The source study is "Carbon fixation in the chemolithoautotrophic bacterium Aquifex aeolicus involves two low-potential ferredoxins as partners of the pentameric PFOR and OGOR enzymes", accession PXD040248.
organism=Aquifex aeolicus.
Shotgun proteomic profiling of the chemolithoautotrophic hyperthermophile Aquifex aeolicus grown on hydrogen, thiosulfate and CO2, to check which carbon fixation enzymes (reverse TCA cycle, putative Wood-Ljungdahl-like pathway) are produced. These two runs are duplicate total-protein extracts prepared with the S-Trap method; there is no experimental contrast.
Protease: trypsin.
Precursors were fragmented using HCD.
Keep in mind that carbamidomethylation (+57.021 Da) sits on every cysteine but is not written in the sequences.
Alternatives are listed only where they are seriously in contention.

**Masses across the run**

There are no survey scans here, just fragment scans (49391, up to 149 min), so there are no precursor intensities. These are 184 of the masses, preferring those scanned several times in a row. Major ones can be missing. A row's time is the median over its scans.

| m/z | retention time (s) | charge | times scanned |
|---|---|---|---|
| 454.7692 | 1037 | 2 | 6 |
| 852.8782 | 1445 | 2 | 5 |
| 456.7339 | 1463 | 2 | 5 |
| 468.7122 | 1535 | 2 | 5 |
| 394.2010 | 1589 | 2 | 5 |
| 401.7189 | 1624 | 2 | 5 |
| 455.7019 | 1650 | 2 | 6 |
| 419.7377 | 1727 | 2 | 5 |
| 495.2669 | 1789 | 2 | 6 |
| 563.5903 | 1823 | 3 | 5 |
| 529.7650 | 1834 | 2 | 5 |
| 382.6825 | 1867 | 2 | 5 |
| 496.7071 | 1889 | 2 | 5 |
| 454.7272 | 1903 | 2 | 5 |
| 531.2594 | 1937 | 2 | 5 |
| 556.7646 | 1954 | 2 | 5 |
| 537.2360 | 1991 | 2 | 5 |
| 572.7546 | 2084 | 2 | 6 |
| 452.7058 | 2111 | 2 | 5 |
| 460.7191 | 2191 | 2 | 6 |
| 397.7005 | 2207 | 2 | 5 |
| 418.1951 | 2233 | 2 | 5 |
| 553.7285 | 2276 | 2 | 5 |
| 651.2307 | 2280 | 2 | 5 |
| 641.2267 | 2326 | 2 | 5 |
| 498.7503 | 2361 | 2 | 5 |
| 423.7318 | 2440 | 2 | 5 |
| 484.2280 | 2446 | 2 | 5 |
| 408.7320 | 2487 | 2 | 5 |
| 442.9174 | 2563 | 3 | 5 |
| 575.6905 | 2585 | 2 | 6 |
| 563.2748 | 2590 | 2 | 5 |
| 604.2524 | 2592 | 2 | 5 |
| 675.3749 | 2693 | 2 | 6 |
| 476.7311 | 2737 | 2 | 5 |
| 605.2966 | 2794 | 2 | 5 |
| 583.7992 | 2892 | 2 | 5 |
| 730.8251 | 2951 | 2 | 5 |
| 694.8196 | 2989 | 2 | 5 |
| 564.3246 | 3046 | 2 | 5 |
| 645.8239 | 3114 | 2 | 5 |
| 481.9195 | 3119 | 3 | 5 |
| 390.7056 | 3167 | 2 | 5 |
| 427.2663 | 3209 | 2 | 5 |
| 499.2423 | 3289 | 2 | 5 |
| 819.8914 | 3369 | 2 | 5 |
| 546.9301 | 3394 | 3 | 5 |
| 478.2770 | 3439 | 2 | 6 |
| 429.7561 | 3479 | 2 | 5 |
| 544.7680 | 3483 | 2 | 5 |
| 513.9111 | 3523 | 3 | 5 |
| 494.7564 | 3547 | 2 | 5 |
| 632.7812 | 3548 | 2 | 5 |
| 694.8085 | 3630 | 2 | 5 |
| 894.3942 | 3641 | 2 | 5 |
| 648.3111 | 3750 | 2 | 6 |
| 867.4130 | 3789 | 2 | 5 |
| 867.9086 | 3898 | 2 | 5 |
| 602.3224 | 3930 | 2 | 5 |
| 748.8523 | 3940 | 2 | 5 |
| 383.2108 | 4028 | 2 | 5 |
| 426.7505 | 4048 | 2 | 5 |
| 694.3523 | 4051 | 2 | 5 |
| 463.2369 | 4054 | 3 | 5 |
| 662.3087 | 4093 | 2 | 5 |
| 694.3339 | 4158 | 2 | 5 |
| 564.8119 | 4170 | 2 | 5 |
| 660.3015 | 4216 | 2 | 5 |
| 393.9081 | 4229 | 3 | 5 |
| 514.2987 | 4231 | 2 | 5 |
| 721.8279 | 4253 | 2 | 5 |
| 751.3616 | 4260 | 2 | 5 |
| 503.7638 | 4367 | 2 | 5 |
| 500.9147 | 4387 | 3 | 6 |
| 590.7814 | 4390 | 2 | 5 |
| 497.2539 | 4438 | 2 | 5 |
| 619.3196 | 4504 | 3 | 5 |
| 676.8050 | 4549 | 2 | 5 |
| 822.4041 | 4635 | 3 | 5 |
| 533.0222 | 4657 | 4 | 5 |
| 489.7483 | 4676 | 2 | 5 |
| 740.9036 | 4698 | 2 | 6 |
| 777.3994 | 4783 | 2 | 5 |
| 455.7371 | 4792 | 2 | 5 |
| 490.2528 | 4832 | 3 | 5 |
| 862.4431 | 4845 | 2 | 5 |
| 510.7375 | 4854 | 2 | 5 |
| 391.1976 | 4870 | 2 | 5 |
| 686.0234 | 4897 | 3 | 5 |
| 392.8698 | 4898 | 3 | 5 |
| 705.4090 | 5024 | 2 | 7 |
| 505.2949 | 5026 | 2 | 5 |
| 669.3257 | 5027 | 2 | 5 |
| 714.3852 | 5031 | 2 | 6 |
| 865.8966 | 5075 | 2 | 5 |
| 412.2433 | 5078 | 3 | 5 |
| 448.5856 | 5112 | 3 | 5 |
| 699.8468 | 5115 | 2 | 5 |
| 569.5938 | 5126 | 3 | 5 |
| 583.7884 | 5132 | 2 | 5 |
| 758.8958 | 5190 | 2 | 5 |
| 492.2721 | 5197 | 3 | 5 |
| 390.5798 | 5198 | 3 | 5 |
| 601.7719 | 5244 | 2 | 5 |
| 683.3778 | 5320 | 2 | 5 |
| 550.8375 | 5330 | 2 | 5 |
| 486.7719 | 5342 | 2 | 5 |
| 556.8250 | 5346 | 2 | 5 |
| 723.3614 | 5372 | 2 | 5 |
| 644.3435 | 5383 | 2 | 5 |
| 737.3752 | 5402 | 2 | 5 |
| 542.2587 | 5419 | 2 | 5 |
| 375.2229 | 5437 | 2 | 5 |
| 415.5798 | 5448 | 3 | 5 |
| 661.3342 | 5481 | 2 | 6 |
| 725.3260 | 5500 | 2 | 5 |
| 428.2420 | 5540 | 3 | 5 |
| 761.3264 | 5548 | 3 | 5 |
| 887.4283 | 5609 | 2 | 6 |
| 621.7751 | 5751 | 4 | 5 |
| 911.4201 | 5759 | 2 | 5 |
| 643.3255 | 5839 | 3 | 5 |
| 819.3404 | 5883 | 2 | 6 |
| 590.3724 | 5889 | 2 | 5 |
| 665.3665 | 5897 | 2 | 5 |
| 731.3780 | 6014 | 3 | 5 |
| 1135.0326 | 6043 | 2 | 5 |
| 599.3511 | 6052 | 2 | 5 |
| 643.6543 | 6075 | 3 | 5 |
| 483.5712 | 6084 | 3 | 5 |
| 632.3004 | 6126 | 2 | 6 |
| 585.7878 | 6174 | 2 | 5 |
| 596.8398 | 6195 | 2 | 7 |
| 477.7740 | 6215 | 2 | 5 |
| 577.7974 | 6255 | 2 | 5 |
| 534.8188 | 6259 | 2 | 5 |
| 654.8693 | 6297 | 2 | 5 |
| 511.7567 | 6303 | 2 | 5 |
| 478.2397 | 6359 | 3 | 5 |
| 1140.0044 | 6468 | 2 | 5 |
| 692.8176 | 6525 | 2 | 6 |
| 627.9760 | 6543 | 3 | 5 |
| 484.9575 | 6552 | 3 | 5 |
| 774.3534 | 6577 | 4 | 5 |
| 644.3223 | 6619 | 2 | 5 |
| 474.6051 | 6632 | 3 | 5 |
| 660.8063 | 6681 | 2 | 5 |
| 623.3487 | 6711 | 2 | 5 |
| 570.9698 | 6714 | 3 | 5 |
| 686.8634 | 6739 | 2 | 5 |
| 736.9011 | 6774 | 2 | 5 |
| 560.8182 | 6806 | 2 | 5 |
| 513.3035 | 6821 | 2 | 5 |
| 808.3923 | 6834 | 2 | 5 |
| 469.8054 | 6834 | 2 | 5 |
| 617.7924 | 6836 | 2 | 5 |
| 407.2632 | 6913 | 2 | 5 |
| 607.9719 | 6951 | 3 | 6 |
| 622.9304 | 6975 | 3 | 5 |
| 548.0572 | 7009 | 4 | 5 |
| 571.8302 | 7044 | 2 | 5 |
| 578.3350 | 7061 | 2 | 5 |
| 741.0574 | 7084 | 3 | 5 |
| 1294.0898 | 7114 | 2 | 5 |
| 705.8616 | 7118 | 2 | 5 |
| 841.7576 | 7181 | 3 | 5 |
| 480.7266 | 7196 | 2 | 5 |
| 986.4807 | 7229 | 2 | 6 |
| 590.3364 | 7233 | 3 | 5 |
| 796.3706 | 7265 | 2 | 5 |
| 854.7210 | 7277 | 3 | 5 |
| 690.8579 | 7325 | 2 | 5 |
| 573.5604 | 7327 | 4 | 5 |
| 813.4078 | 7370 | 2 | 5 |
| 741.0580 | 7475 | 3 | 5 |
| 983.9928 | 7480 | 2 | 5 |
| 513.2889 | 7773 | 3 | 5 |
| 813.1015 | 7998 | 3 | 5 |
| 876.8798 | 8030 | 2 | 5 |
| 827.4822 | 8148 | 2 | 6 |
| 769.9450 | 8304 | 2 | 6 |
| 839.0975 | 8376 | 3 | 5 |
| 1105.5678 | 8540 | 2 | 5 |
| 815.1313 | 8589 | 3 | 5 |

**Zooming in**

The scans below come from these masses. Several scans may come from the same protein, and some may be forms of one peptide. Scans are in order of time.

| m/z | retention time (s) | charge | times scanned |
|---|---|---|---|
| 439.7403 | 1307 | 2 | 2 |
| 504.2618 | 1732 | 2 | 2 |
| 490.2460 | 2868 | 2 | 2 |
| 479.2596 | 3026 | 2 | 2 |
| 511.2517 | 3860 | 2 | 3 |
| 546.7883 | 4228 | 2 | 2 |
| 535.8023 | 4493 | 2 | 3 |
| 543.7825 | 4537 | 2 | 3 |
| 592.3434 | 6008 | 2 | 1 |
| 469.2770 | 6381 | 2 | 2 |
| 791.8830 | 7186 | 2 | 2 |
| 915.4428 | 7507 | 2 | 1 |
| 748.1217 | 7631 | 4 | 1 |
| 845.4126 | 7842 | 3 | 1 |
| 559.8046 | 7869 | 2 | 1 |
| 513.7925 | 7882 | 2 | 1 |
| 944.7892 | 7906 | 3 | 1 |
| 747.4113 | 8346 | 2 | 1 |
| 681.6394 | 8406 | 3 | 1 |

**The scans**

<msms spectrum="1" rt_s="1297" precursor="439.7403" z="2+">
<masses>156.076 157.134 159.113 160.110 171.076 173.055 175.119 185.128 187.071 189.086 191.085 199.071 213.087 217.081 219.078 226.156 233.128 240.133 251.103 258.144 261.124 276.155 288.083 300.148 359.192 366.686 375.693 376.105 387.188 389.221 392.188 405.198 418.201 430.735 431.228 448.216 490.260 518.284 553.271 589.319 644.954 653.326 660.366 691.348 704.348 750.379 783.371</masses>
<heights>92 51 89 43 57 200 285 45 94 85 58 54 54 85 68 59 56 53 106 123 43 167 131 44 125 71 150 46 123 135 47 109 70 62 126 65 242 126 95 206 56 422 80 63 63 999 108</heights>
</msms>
Plausible peptides:
1) KPYSIDR: 85%
From: Argininosuccinate synthase (argG, O67213)
What each peak is: 175.119 -> y1, 226.156 -> b2, 233.128 -> int. PY-CO, 251.103 -> int. YS, 261.124 -> int. PY, 366.686 -> y6-H2O^2+, 375.693 -> y6^2+, 389.221 -> b3, 430.735 -> p-H2O^2+, 431.228 -> p-NH3^2+, 490.260 -> y4, 653.326 -> y5, 750.379 -> y6

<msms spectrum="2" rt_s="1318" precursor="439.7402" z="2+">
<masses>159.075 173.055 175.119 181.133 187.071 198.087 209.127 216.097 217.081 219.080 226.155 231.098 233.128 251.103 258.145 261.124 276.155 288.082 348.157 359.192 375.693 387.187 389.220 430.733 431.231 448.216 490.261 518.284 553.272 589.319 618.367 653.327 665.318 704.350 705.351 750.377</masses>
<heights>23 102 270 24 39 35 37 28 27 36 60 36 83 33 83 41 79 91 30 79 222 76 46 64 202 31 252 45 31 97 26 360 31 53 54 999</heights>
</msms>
Same precursor as scan 1 and at about the same time. The peaks in common include that scan's b2, b3, y1, y4, y5, y6 and y6^2+.
Plausible peptides:
1) KPYSIDR: 90%
From: Argininosuccinate synthase (argG, O67213)
What each peak is: 175.119 -> y1, 209.127 -> b2-NH3, 226.155 -> b2, 233.128 -> int. PY-CO, 251.103 -> int. YS, 261.124 -> int. PY, 348.157 -> int. PYS, 375.693 -> y6^2+, 389.220 -> b3, 430.733 -> p-H2O^2+, 431.231 -> p-NH3^2+, 490.261 -> y4, 653.327 -> y5, 750.377 -> y6

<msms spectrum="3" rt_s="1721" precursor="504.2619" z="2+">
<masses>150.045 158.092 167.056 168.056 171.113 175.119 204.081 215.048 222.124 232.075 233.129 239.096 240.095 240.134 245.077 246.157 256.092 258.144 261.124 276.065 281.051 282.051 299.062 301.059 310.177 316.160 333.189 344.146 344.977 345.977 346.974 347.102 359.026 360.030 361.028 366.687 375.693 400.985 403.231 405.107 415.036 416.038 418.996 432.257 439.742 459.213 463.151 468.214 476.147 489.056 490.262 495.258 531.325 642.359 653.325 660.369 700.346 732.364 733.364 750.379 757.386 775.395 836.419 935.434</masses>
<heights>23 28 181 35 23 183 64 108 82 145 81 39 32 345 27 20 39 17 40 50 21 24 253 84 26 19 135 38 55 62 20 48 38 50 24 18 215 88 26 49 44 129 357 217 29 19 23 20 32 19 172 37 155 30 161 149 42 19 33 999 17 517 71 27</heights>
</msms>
Compared with scan 1, this peptide measures about 129.04 Da heavier. The peaks in common include scan 1's y1, y4, y5, y6 and y6^2+.
Plausible peptides:
1) EKPYSIDR: 99%
From: Argininosuccinate synthase (argG, O67213)
What each peak is: 158.092 -> y1-NH3, 175.119 -> y1, 240.134 -> b2-H2O, 258.144 -> b2, 366.687 -> y6-H2O^2+, 375.693 -> y6^2+, 403.231 -> y3, 439.742 -> y7^2+, 490.262 -> y4, 495.258 -> p-H2O^2+, 653.325 -> y5, 732.364 -> y6-H2O, 750.379 -> y6
Likely co-fragmented peptide: ACDEVVGTR, charge 2, m/z 503.73; its peaks: 232.075 -> b2, 333.189 -> y3, 347.102 -> b3, 432.257 -> y4, 476.147 -> b4, 531.325 -> y5, 660.369 -> y6, 775.395 -> y7

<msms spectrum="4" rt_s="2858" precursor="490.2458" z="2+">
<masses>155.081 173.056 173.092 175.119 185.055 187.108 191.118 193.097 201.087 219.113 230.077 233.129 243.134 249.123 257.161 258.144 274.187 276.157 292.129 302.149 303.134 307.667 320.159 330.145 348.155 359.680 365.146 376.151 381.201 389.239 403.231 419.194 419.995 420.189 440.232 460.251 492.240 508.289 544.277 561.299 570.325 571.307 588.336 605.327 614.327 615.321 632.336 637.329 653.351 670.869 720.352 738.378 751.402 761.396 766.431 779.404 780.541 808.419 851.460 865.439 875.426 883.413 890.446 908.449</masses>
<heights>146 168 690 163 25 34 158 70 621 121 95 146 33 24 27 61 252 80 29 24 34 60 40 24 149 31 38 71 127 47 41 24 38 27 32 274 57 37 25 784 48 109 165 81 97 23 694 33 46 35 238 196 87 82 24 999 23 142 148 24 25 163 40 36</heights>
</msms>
Plausible peptides:
1) AEFATGEVR: 99%
From: Argininosuccinate synthase (argG, O67213)
What each peak is: 173.092 -> a2, 175.119 -> y1, 191.118 -> int. FA-CO, 201.087 -> b2, 219.113 -> int. FA, 257.161 -> y2-NH3, 274.187 -> y2, 307.667 -> y6-H2O^2+, 320.159 -> a3, 330.145 -> b3-H2O, 348.155 -> b3, 381.201 -> y7-H2O^2+, 403.231 -> y3, 419.194 -> b4, 460.251 -> y4, 544.277 -> y5-NH3, 561.299 -> y5, 614.327 -> y6-H2O, 632.336 -> y6, 761.396 -> y7-H2O, 779.404 -> y7, 908.449 -> y8

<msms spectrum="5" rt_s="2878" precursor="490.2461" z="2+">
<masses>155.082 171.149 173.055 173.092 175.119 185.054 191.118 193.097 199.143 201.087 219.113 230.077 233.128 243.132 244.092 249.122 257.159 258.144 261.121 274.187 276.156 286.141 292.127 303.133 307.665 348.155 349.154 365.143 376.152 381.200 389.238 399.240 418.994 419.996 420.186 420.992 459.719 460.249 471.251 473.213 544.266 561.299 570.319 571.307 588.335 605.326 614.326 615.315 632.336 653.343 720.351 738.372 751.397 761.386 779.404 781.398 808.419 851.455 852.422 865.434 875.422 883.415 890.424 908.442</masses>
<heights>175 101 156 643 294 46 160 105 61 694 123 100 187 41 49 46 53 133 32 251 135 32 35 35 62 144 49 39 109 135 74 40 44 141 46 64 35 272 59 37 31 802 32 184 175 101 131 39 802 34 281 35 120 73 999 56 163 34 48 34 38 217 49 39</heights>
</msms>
Same precursor as scan 4 and at about the same time. Shared peaks include that scan's b3, y1, y2, y4, y5, y6, y7 and y8.
Plausible peptides:
1) AEFATGEVR: 99%
From: Argininosuccinate synthase (argG, O67213)
What each peak is: 173.092 -> a2, 175.119 -> y1, 191.118 -> int. FA-CO, 201.087 -> b2, 219.113 -> int. FA, 257.159 -> y2-NH3, 274.187 -> y2, 286.141 -> int. GEV, 307.665 -> y6-H2O^2+, 348.155 -> b3, 381.200 -> y7-H2O^2+, 460.249 -> y4, 561.299 -> y5, 614.326 -> y6-H2O, 615.315 -> y6-NH3, 632.336 -> y6, 761.386 -> y7-H2O, 779.404 -> y7, 908.442 -> y8

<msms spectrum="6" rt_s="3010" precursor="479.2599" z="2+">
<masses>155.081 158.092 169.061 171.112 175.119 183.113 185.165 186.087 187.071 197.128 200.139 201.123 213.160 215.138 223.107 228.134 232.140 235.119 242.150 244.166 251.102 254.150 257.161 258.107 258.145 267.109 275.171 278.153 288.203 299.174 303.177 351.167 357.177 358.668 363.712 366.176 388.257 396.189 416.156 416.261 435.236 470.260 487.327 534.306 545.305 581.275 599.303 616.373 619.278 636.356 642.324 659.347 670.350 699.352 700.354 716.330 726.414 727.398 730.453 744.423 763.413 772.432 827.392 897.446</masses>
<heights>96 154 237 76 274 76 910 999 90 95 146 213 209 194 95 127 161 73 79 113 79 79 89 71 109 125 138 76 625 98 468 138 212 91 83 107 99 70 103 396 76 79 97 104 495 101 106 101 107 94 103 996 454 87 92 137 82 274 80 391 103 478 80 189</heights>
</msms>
Plausible peptides:
1) ANLNEIAGR: 99%
From: Argininosuccinate synthase (argG, O67213)
What each peak is: 158.092 -> a2, 169.061 -> b2-NH3, 175.119 -> y1, 186.087 -> b2, 200.139 -> int. NL-CO, 228.134 -> int. NL, 232.140 -> y2, 242.150 -> int. IAG, 299.174 -> b3, 303.177 -> y3, 357.177 -> int. LNE, 396.189 -> b4-NH3, 416.261 -> y4, 470.260 -> int. LNEI, 545.305 -> y5, 642.324 -> y6-NH3, 659.347 -> y6, 772.432 -> y7

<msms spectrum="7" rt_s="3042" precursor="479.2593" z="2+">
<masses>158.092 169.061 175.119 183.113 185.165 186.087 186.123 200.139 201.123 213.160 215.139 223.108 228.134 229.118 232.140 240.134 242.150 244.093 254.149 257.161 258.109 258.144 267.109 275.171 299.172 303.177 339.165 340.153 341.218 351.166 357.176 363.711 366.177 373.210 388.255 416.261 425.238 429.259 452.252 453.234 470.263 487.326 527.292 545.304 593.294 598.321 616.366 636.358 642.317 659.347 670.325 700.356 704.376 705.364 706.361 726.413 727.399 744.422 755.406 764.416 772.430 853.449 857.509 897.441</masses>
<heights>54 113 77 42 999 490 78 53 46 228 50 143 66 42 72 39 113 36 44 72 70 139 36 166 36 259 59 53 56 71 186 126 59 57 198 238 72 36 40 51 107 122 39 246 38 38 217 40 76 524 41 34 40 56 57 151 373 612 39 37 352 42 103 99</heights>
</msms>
The same precursor as scan 6. Recurring here: that scan's b3, y1, y2, y3, y4, y5, y6 and y7.
Plausible peptides:
1) ANLNEIAGR: 99%
From: Argininosuccinate synthase (argG, O67213)
What each peak is: 158.092 -> a2, 169.061 -> b2-NH3, 175.119 -> y1, 186.087 -> b2, 232.140 -> y2, 242.150 -> int. IAG, 299.172 -> b3, 303.177 -> y3, 339.165 -> int. LNE-H2O, 357.176 -> int. LNE, 416.261 -> y4, 470.263 -> int. LNEI, 527.292 -> y5-H2O, 545.304 -> y5, 642.317 -> y6-NH3, 659.347 -> y6, 755.406 -> y7-NH3, 772.430 -> y7

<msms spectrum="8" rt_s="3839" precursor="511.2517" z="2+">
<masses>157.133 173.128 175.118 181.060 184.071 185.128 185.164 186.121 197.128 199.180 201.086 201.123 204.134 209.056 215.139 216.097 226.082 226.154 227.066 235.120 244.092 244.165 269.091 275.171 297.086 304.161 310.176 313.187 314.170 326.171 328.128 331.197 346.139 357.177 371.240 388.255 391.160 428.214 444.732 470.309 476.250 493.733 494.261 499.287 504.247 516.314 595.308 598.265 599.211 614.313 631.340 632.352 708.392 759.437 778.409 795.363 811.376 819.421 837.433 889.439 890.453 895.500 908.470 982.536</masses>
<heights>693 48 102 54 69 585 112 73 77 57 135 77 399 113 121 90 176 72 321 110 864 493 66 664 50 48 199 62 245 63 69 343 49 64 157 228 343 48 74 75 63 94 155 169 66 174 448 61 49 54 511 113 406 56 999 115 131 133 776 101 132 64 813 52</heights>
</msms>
Plausible peptides:
1) DQFDQIAGK: 99%
From: Argininosuccinate synthase (argG, O67213)
What each peak is: 186.121 -> y4-NH3^2+, 204.134 -> y2, 216.097 -> a2, 226.082 -> b2-H2O, 227.066 -> b2-NH3, 244.092 -> b2, 275.171 -> y3, 313.187 -> int. QIA, 357.177 -> int. DQI, 388.255 -> y4, 391.160 -> b3, 428.214 -> int. DQIA, 444.732 -> y8-H2O^2+, 499.287 -> y5-NH3, 504.247 -> int. FDQI, 516.314 -> y5, 614.313 -> y6-NH3, 631.340 -> y6, 778.409 -> y7, 889.439 -> y8-NH3
Likely co-fragmented peptide: IAEITYSPK, charge 2, m/z 511.28; its peaks: 185.128 -> b2, 244.165 -> y2, 314.170 -> b3, 331.197 -> y3, 494.261 -> y4, 595.308 -> y5, 708.392 -> y6, 837.433 -> y7, 908.470 -> y8

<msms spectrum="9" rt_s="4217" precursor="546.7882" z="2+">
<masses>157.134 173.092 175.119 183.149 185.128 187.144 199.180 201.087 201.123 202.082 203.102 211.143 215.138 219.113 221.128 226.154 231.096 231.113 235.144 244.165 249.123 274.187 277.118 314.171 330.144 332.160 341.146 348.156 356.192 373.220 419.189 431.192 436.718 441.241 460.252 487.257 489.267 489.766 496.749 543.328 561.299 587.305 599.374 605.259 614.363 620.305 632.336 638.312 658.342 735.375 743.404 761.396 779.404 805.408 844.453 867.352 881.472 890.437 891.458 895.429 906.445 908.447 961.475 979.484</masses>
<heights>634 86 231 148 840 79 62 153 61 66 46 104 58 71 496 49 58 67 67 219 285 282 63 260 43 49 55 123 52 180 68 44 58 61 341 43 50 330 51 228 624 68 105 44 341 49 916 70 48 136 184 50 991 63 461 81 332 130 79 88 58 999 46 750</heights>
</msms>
Against scan 5, this peptide measures about 113.08 Da heavier. Shared peaks include that scan's y1, y2, y4, y5, y6, y7 and y8. Moved by the same mass: scan 5's b2 to 314.171 (b3 here).
Plausible peptides:
1) IAEFATGEVR: 99%
From: Argininosuccinate synthase (argG, O67213)
What each peak is: 157.134 -> a2, 173.092 -> int. AT, 175.119 -> y1, 185.128 -> b2, 201.087 -> int. AE, 219.113 -> int. FA, 249.123 -> int. EF-CO, 274.187 -> y2, 277.118 -> int. EF, 314.171 -> b3, 330.144 -> int. AEF-H2O, 348.156 -> int. AEF, 460.252 -> y4, 561.299 -> y5, 632.336 -> y6, 761.396 -> y7-H2O, 779.404 -> y7, 890.437 -> y8-H2O, 908.447 -> y8, 961.475 -> y9-H2O, 979.484 -> y9

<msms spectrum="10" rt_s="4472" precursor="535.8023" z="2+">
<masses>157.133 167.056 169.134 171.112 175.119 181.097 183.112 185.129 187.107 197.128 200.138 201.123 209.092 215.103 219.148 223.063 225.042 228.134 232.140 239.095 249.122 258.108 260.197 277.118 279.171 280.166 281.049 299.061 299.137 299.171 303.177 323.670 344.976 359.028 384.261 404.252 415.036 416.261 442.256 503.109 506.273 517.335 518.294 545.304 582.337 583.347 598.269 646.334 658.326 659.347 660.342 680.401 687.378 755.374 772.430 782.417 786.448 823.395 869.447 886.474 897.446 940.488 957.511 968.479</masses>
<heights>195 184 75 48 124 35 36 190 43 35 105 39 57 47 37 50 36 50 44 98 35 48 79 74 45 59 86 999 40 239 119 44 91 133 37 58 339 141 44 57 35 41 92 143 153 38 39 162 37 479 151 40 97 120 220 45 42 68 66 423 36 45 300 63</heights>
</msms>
Compared with scan 6, the neutral mass is about 113.08 Da heavier. The peaks in common include that scan's y1, y2, y3, y4, y5, y6 and y7. Shifted by that mass: scan 6's b2 to 299.171 (b3 here).
Plausible peptides:
1) IANLNEIAGR: 99%
From: Argininosuccinate synthase (argG, O67213)
What each peak is: 157.133 -> a2, 175.119 -> y1, 185.129 -> b2, 232.140 -> y2, 299.171 -> b3, 303.177 -> y3, 416.261 -> y4, 545.304 -> y5, 659.347 -> y6, 772.430 -> y7, 869.447 -> y8-NH3, 886.474 -> y8, 940.488 -> y9-NH3, 957.511 -> y9

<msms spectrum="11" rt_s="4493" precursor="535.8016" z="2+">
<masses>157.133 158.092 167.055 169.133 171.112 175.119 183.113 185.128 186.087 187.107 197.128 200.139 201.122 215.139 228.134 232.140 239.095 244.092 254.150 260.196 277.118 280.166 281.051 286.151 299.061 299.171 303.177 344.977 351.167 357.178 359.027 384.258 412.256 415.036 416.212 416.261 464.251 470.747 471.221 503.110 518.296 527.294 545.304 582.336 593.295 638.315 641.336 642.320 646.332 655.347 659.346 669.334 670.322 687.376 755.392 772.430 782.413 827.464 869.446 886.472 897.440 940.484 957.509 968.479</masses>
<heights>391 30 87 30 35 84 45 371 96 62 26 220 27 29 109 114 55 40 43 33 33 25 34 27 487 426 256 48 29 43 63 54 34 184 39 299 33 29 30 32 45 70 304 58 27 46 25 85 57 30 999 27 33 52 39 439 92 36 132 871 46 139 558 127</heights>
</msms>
The same precursor as scan 10 and at about the same time. Shared peaks include that scan's y2, y3, y4, y5, y6, y7, y8 and y9.
Plausible peptides:
1) IANLNEIAGR: 99%
From: Argininosuccinate synthase (argG, O67213)
What each peak is: 157.133 -> a2, 158.092 -> y1-NH3, 175.119 -> y1, 185.128 -> b2, 186.087 -> int. AN, 200.139 -> int. NL-CO, 228.134 -> int. NL, 232.140 -> y2, 244.092 -> int. NE, 286.151 -> y3-NH3, 299.171 -> b3, 303.177 -> y3, 357.178 -> int. LNE, 384.258 -> a4, 412.256 -> b4, 416.261 -> y4, 470.747 -> y9-NH3^2+, 471.221 -> int. NLNE, 545.304 -> y5, 638.315 -> b6-NH3, 641.336 -> y6-H2O, 642.320 -> y6-NH3, 659.346 -> y6, 772.430 -> y7, 869.446 -> y8-NH3, 886.472 -> y8, 940.484 -> y9-NH3, 957.509 -> y9

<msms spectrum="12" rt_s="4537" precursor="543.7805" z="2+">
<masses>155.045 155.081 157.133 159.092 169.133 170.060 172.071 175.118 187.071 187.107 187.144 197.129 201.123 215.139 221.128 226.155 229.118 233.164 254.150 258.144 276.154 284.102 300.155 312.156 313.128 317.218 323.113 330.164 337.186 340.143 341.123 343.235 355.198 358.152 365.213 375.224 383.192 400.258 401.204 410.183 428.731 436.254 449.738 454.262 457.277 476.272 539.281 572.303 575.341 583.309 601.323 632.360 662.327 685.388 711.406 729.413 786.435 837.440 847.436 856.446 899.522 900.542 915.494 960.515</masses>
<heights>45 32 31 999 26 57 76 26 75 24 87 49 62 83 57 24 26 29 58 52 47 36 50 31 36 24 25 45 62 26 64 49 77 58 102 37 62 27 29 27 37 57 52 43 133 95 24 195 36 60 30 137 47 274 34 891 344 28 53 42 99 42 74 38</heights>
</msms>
Plausible peptides: no peptide assigned
Part of the spectrum fits: ADLTLDGGPVK, charge 2, m/z 543.30; its peaks: 187.071 -> b2, 300.155 -> b3, 343.235 -> y3, 400.258 -> y4, 401.204 -> b4, 457.277 -> y5, 572.303 -> y6, 685.388 -> y7, 786.435 -> y8, 899.522 -> y9

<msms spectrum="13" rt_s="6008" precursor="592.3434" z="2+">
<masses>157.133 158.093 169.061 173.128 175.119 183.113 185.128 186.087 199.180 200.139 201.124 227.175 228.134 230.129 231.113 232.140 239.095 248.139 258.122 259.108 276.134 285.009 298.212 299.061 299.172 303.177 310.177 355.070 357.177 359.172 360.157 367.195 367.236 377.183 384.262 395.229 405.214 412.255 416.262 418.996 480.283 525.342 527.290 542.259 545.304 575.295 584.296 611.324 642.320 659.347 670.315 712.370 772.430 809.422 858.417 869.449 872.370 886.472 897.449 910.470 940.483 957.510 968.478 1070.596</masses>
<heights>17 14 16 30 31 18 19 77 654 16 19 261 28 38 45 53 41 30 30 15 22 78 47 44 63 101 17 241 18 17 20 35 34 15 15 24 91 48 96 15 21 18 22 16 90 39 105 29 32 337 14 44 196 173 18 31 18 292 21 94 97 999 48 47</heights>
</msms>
Compared with scan 10, this peptide measures about 113.08 Da heavier. Recurring here: scan 10's y2, y3, y4, y5, y6, y7, y8 and y9. Shifted by that mass: that scan's b2 to 298.212 (b3 here), b3 to 412.255 (b4 here).
Plausible peptides:
1) LIANLNEIAGR: 99%
From: Argininosuccinate synthase (argG, O67213)
What each peak is: 157.133 -> int. IA-CO, 158.093 -> y1-NH3, 175.119 -> y1, 185.128 -> int. IA, 186.087 -> int. AN, 199.180 -> a2, 200.139 -> int. NL-CO, 227.175 -> b2, 228.134 -> int. NL, 232.140 -> y2, 298.212 -> b3, 299.172 -> int. IAN, 303.177 -> y3, 357.177 -> int. LNE, 384.262 -> a4, 395.229 -> b4-NH3, 412.255 -> b4, 416.262 -> y4, 525.342 -> b5, 527.290 -> y5-H2O, 545.304 -> y5, 642.320 -> y6-NH3, 659.347 -> y6, 772.430 -> y7, 869.449 -> y8-NH3, 886.472 -> y8, 940.483 -> y9-NH3, 957.510 -> y9, 1070.596 -> y10

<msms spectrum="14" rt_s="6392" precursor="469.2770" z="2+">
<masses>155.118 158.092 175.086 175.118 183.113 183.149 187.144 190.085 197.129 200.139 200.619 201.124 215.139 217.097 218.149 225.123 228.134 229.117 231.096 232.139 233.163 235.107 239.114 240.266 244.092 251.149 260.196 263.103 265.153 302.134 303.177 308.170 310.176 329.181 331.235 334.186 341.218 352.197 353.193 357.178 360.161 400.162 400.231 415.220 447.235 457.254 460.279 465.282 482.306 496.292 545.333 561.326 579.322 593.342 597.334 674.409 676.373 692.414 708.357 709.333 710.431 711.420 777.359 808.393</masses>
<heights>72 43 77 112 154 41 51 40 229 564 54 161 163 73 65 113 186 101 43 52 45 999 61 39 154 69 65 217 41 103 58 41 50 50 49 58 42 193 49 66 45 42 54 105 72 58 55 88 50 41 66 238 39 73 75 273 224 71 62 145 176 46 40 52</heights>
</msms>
Plausible peptides:
1) NLLTHLQV: 98%
From: YjbQ family protein (aq_2013, O67812)
What each peak is: 200.139 -> a2, 228.134 -> b2, 229.117 -> y2-NH3, 334.186 -> int. LTH-H2O, 341.218 -> b3, 352.197 -> int. LTH, 460.279 -> p-H2O^2+, 465.282 -> int. LLTH, 496.292 -> y4, 579.322 -> b5, 597.334 -> y5, 674.409 -> b6-H2O, 692.414 -> b6, 710.431 -> y6

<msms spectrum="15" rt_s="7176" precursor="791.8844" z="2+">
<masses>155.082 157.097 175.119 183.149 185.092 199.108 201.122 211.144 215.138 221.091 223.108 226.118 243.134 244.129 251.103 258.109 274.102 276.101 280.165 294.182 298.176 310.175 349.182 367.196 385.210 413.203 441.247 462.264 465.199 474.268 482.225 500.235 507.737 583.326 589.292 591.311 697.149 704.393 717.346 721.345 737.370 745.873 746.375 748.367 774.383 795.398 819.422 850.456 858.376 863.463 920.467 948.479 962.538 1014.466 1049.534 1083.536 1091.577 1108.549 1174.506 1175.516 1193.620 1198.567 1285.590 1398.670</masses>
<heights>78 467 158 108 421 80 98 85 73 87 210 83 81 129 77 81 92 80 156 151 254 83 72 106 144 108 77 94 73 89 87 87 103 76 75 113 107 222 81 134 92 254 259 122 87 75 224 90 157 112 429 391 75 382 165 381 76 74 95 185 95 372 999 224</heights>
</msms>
Plausible peptides: none found
Part of the spectrum fits: GVSYCGVCDAAFFK, charge 2, m/z 790.85; its peaks: 157.097 -> b2, 244.129 -> b3, 294.182 -> y2, 441.247 -> y3, 583.326 -> y5, 858.376 -> y7, 1014.466 -> y9, 1174.506 -> y10

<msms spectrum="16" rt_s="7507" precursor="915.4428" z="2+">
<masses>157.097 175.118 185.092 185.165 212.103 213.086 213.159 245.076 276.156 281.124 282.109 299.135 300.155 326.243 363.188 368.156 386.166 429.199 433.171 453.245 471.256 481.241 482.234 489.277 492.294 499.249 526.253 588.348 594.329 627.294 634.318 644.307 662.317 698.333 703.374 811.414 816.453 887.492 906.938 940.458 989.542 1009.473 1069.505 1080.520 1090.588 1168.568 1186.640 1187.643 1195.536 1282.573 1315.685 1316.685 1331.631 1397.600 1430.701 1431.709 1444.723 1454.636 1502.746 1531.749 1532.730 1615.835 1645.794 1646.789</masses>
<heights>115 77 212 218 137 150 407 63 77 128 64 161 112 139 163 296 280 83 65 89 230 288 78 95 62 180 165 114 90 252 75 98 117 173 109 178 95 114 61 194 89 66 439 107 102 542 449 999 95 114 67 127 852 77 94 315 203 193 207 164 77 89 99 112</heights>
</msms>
Plausible peptides:
1) SPNSLYVEELATYSEK: 99%
From: Argininosuccinate synthase (argG, O67213)
What each peak is: 157.097 -> a2, 185.092 -> b2, 212.103 -> int. PN, 276.156 -> y2, 281.124 -> b3-H2O, 282.109 -> b3-NH3, 299.135 -> b3, 363.188 -> y3, 368.156 -> b4-H2O, 386.166 -> b4, 471.256 -> a5, 481.241 -> b5-H2O, 499.249 -> b5, 526.253 -> y4, 627.294 -> y5, 634.318 -> a6, 644.307 -> b6-H2O, 662.317 -> b6, 698.333 -> y6, 811.414 -> y7, 906.938 -> p-NH3^2+, 940.458 -> y8, 1069.505 -> y9, 1168.568 -> y10, 1331.631 -> y11, 1444.723 -> y12, 1531.749 -> y13, 1645.794 -> y14, 1646.789 -> y14 iso1
Likely co-fragmented peptide: LVLADEPTTALDVSVQR, charge 2, m/z 914.00; its peaks: 175.118 -> y1, 213.159 -> b2, 326.243 -> b3, 489.277 -> y4, 588.348 -> y5, 703.374 -> y6, 816.453 -> y7, 887.492 -> y8, 1186.640 -> y11, 1315.685 -> y12, 1430.701 -> y13

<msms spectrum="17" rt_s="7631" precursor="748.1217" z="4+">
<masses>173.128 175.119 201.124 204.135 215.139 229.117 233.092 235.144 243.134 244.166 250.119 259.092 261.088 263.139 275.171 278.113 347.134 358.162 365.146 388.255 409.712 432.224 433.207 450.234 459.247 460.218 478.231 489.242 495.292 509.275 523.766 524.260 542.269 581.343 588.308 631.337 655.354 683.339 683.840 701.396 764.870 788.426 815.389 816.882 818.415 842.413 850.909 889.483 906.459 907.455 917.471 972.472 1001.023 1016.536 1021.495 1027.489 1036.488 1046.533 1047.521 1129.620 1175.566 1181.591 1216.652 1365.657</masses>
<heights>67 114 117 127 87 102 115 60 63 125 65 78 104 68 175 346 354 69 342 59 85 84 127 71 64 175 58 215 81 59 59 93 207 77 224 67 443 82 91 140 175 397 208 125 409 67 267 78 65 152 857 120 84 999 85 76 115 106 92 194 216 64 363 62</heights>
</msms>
Plausible peptides:
1) RSPNSLYVEELATYSEKDQFDQIAGK at M+1: 99%
From: Argininosuccinate synthase (argG, O67213)
What each peak is: 173.128 -> int. SL-CO, 201.124 -> int. SL, 204.135 -> y2, 215.139 -> int. EL-CO, 229.117 -> int. VE, 235.144 -> int. YV-CO, 243.134 -> int. EL, 259.092 -> int. EE, 263.139 -> int. YV, 275.171 -> y3, 358.162 -> int. VEE, 388.255 -> y4, 409.712 -> b7^2+, 450.234 -> b8-H2O^2+, 459.247 -> b8^2+, 478.231 -> int. NSLY, 523.766 -> b9^2+, 524.260 -> b5-H2O, 542.269 -> b5, 631.337 -> y6, 655.354 -> b6, 683.339 -> y12^2+, 683.840 -> y12^2+ iso1, 764.870 -> y13^2+, 815.389 -> y14^2+, 818.415 -> b7, 850.909 -> y15^2+, 889.483 -> a8, 906.459 -> y8, 907.455 -> y16^2+, 917.471 -> b8, 1021.495 -> y9, 1027.489 -> y18-H2O^2+, 1036.488 -> y18^2+, 1046.533 -> b9, 1175.566 -> b10, 1365.657 -> y12

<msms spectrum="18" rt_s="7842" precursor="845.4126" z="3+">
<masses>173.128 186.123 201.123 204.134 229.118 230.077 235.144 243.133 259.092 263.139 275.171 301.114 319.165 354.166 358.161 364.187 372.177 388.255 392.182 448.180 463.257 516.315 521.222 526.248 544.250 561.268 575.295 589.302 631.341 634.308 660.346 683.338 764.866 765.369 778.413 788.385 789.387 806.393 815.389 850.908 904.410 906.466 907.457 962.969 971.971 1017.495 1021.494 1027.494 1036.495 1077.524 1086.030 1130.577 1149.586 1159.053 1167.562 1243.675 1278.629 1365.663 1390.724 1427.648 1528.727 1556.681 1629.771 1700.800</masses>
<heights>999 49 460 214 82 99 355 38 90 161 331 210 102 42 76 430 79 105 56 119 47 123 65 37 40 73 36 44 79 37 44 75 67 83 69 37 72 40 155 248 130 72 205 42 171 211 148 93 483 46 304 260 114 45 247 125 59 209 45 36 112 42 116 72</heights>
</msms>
Compared with scan 8, the neutral mass is about 1512.73 Da heavier. Shared peaks include that scan's y2, y3, y4, y5, y6 and y7.
Plausible peptides:
1) SLYVEELATYSEKDQFDQIAGK: 99%
From: Argininosuccinate synthase (argG, O67213)
What each peak is: 173.128 -> a2, 186.123 -> y2-H2O, 201.123 -> b2, 204.134 -> y2, 229.118 -> int. VE, 235.144 -> int. YV-CO, 243.133 -> int. EL, 259.092 -> int. EE, 263.139 -> int. YV, 275.171 -> y3, 354.166 -> int. EEL-H2O, 358.161 -> int. VEE, 364.187 -> b3, 372.177 -> int. EEL, 388.255 -> y4, 392.182 -> int. YVE, 463.257 -> b4, 516.315 -> y5, 521.222 -> int. YVEE, 575.295 -> y10^2+, 631.341 -> y6, 683.338 -> y12^2+, 764.866 -> y13^2+, 765.369 -> y13^2+ iso1, 778.413 -> y7, 806.393 -> y14-H2O^2+, 815.389 -> y14^2+, 850.908 -> y15^2+, 906.466 -> y8, 907.457 -> y16^2+, 962.969 -> y17-H2O^2+, 971.971 -> y17^2+, 1021.494 -> y9, 1027.494 -> y18-H2O^2+, 1036.495 -> y18^2+, 1077.524 -> y19-NH3^2+, 1086.030 -> y19^2+, 1149.586 -> y10, 1159.053 -> y20-NH3^2+, 1167.562 -> y20^2+, 1278.629 -> y11, 1365.663 -> y12, 1528.727 -> y13, 1629.771 -> y14, 1700.800 -> y15

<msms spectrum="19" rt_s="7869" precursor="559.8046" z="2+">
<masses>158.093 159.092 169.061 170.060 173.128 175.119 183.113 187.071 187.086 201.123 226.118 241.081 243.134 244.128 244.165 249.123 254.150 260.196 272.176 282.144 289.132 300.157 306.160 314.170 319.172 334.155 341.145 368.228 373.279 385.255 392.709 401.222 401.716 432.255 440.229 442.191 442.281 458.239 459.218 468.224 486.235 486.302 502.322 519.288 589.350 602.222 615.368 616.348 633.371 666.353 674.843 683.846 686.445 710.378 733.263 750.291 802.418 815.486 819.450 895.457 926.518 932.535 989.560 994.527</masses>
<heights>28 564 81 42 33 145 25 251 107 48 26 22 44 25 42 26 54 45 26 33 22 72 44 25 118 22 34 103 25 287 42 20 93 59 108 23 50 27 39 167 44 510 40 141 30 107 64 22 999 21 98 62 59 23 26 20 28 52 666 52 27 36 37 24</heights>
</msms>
Plausible peptides:
1) EGLWFTPLR: 99%
From: Argininosuccinate synthase (argG, O67213)
What each peak is: 158.093 -> y1-NH3, 159.092 -> imm. W, 169.061 -> b2-H2O, 175.119 -> y1, 187.071 -> b2, 249.123 -> int. FT, 282.144 -> b3-H2O, 300.157 -> b3, 306.160 -> int. WF-CO, 334.155 -> int. WF, 368.228 -> y3-NH3, 385.255 -> y3, 401.222 -> y6-H2O^2+, 401.716 -> y6-NH3^2+, 458.239 -> a4, 468.224 -> b4-H2O, 486.235 -> b4, 486.302 -> y4, 615.368 -> y5-H2O, 616.348 -> y5-NH3, 633.371 -> y5, 802.418 -> y6-NH3, 819.450 -> y6, 932.535 -> y7, 989.560 -> y8

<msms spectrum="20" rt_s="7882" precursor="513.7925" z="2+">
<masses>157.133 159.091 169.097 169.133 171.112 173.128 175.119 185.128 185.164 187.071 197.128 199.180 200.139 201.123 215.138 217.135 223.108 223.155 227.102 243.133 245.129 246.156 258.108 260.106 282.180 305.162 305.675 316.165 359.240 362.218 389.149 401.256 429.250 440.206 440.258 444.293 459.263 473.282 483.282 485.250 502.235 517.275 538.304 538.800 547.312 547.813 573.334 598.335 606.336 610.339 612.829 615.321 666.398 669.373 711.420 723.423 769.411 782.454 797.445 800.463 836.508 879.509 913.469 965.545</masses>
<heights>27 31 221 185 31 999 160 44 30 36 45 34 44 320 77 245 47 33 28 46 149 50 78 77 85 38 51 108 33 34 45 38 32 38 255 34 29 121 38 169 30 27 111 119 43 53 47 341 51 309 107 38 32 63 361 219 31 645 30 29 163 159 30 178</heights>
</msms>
Plausible peptides: unknown
Part of the spectrum fits: TVLMQELIHNIAR, charge 3, m/z 513.29; its peaks: 175.119 -> y1, 201.123 -> b2, 246.156 -> y2, 359.240 -> y3, 473.282 -> y4, 610.339 -> y5, 723.423 -> y6, 836.508 -> y7

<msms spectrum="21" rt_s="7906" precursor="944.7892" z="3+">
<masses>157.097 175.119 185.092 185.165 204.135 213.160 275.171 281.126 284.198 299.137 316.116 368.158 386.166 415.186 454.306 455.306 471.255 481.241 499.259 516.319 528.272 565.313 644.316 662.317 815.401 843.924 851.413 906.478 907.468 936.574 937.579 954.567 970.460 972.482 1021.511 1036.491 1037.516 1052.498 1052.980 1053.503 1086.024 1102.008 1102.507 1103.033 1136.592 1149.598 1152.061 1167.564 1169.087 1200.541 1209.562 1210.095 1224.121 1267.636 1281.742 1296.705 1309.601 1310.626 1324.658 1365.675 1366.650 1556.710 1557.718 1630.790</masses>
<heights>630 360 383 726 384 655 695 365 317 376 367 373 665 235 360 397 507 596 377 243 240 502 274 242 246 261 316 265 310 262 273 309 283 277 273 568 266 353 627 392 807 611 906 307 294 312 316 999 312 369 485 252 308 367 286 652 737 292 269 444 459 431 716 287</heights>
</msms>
Against scan 18, this peptide measures about 298.13 Da heavier. The peaks in common include that scan's y9, y10, y12, y14^2+, y16^2+, y18^2+, y19^2+ and y20^2+. Moved by the same mass: that scan's b2 to 499.259 (b5 here), b3 to 662.317 (b6 here).
Plausible peptides:
1) SPNSLYVEELATYSEKDQFDQIAGK: 99%
From: Argininosuccinate synthase (argG, O67213)
What each peak is: 157.097 -> a2, 185.092 -> b2, 204.135 -> y2, 275.171 -> y3, 281.126 -> b3-H2O, 299.137 -> b3, 368.158 -> b4-H2O, 386.166 -> b4, 481.241 -> b5-H2O, 499.259 -> b5, 516.319 -> y5, 644.316 -> b6-H2O, 662.317 -> b6, 815.401 -> y14^2+, 906.478 -> y8, 907.468 -> y16^2+, 1021.511 -> y9, 1036.491 -> y18^2+, 1086.024 -> y19^2+, 1149.598 -> y10, 1167.564 -> y20^2+, 1224.121 -> y21^2+, 1267.636 -> y22^2+, 1324.658 -> y23^2+, 1365.675 -> y12

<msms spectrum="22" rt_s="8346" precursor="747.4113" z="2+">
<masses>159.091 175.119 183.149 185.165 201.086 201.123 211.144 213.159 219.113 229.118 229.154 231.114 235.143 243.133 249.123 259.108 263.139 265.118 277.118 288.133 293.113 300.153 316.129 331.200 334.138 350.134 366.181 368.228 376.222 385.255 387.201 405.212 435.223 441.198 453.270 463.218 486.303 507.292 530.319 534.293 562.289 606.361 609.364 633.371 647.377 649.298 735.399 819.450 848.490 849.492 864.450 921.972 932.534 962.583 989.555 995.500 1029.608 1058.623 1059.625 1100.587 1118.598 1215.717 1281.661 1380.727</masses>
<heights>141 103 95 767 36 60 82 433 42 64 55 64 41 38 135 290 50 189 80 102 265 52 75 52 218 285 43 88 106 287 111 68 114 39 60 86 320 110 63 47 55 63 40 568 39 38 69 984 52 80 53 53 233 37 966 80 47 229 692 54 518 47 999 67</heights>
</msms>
Against scan 19, the neutral mass is about 375.21 Da heavier. Recurring here: scan 19's y1, y3, y4, y5, y6, y7 and y8. Shifted by that mass: scan 19's b2 to 562.289 (b5 here).
Plausible peptides:
1) LVYEGLWFTPLR: 99%
From: Argininosuccinate synthase (argG, O67213)
What each peak is: 159.091 -> imm. W, 175.119 -> y1, 183.149 -> int. PL-CO, 185.165 -> a2, 211.144 -> int. PL, 213.159 -> b2, 231.114 -> int. FT-H2O, 235.143 -> int. VY-CO, 249.123 -> int. FT, 263.139 -> int. VY, 265.118 -> int. YE-CO, 293.113 -> int. YE, 300.153 -> int. EGL, 350.134 -> int. YEG, 368.228 -> y3-NH3, 376.222 -> b3, 385.255 -> y3, 463.218 -> int. YEGL, 486.303 -> y4, 534.293 -> a5, 562.289 -> b5, 633.371 -> y5, 819.450 -> y6, 932.534 -> y7, 989.555 -> y8, 1100.587 -> y9-H2O, 1118.598 -> y9, 1281.661 -> y10, 1380.727 -> y11
Likely co-fragmented peptide: EFGVPLIEVGVGFK, charge 2, m/z 745.92; its peaks: 277.118 -> b2, 334.138 -> b3, 507.292 -> y5, 606.361 -> y6, 735.399 -> y7, 848.490 -> y8, 1058.623 -> y10

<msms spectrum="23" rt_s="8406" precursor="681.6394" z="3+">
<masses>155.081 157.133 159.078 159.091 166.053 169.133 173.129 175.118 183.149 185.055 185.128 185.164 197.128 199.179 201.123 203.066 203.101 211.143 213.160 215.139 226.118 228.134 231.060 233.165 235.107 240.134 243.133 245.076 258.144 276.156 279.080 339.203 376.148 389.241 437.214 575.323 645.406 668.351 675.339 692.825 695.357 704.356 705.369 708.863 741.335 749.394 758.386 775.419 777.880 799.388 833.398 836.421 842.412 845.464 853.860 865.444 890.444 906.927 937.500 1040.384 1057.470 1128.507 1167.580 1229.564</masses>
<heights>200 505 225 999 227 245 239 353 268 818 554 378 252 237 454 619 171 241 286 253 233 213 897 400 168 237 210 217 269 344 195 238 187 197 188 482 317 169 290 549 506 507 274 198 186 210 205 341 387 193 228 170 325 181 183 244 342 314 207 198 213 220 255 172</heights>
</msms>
Plausible peptides:
1) DDEEGLHEDIWEWLEK: 99%
From: YjbQ family protein (aq_2013, O67812)
What each peak is: 159.091 -> imm. W, 203.066 -> a2, 231.060 -> b2, 258.144 -> y2-H2O, 276.156 -> y2, 389.241 -> y3, 437.214 -> y6-NH3^2+, 575.323 -> y4, 692.825 -> y10^2+, 704.356 -> y5, 777.880 -> y12^2+, 833.398 -> y13-H2O^2+, 842.412 -> y13^2+, 890.444 -> y6, 906.927 -> y14^2+, 1040.384 -> b9, 1229.564 -> y9-H2O

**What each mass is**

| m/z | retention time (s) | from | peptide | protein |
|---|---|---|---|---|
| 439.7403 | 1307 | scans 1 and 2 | KPYSIDR | argG |
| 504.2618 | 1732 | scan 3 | EKPYSIDR | argG |
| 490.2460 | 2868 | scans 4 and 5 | AEFATGEVR | argG |
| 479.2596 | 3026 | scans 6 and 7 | ANLNEIAGR | argG |
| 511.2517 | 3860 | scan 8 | DQFDQIAGK | argG |
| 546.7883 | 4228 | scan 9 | IAEFATGEVR | argG |
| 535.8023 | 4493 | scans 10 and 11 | IANLNEIAGR | argG |
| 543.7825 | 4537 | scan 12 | unknown | - |
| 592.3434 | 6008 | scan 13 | LIANLNEIAGR | argG |
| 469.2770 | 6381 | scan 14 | NLLTHLQV | YjbQ family protein (O67812) |
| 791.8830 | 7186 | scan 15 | unknown | - |
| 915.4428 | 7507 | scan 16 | SPNSLYVEELATYSEK | argG |
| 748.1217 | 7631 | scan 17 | RSPNSLYVEELATYSEKDQFDQIAGK at M+1 | argG |
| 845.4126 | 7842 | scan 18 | SLYVEELATYSEKDQFDQIAGK | argG |
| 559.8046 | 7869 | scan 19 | EGLWFTPLR | argG |
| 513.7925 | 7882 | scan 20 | unknown | - |
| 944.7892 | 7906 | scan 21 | SPNSLYVEELATYSEKDQFDQIAGK | argG |
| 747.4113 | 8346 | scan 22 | LVYEGLWFTPLR | argG |
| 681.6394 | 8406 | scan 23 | DDEEGLHEDIWEWLEK | YjbQ family protein (O67812) |

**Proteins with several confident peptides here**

- Scans 1, 2, 3, 4, 5, 6, 7, 8, 9, 10, 11, 13, 16, 17, 18, 19, 21 and 22: 14 peptides of Argininosuccinate synthase (argG, O67213). These scans cover residues 171-178, 241-251, 312-323, 333-342 and 356-381 of its 401 residues.
- Scans 14 and 23: 2 peptides of YjbQ family protein (aq_2013, O67812). These scans cover residues 54-69 and 93-100 of its 137 residues.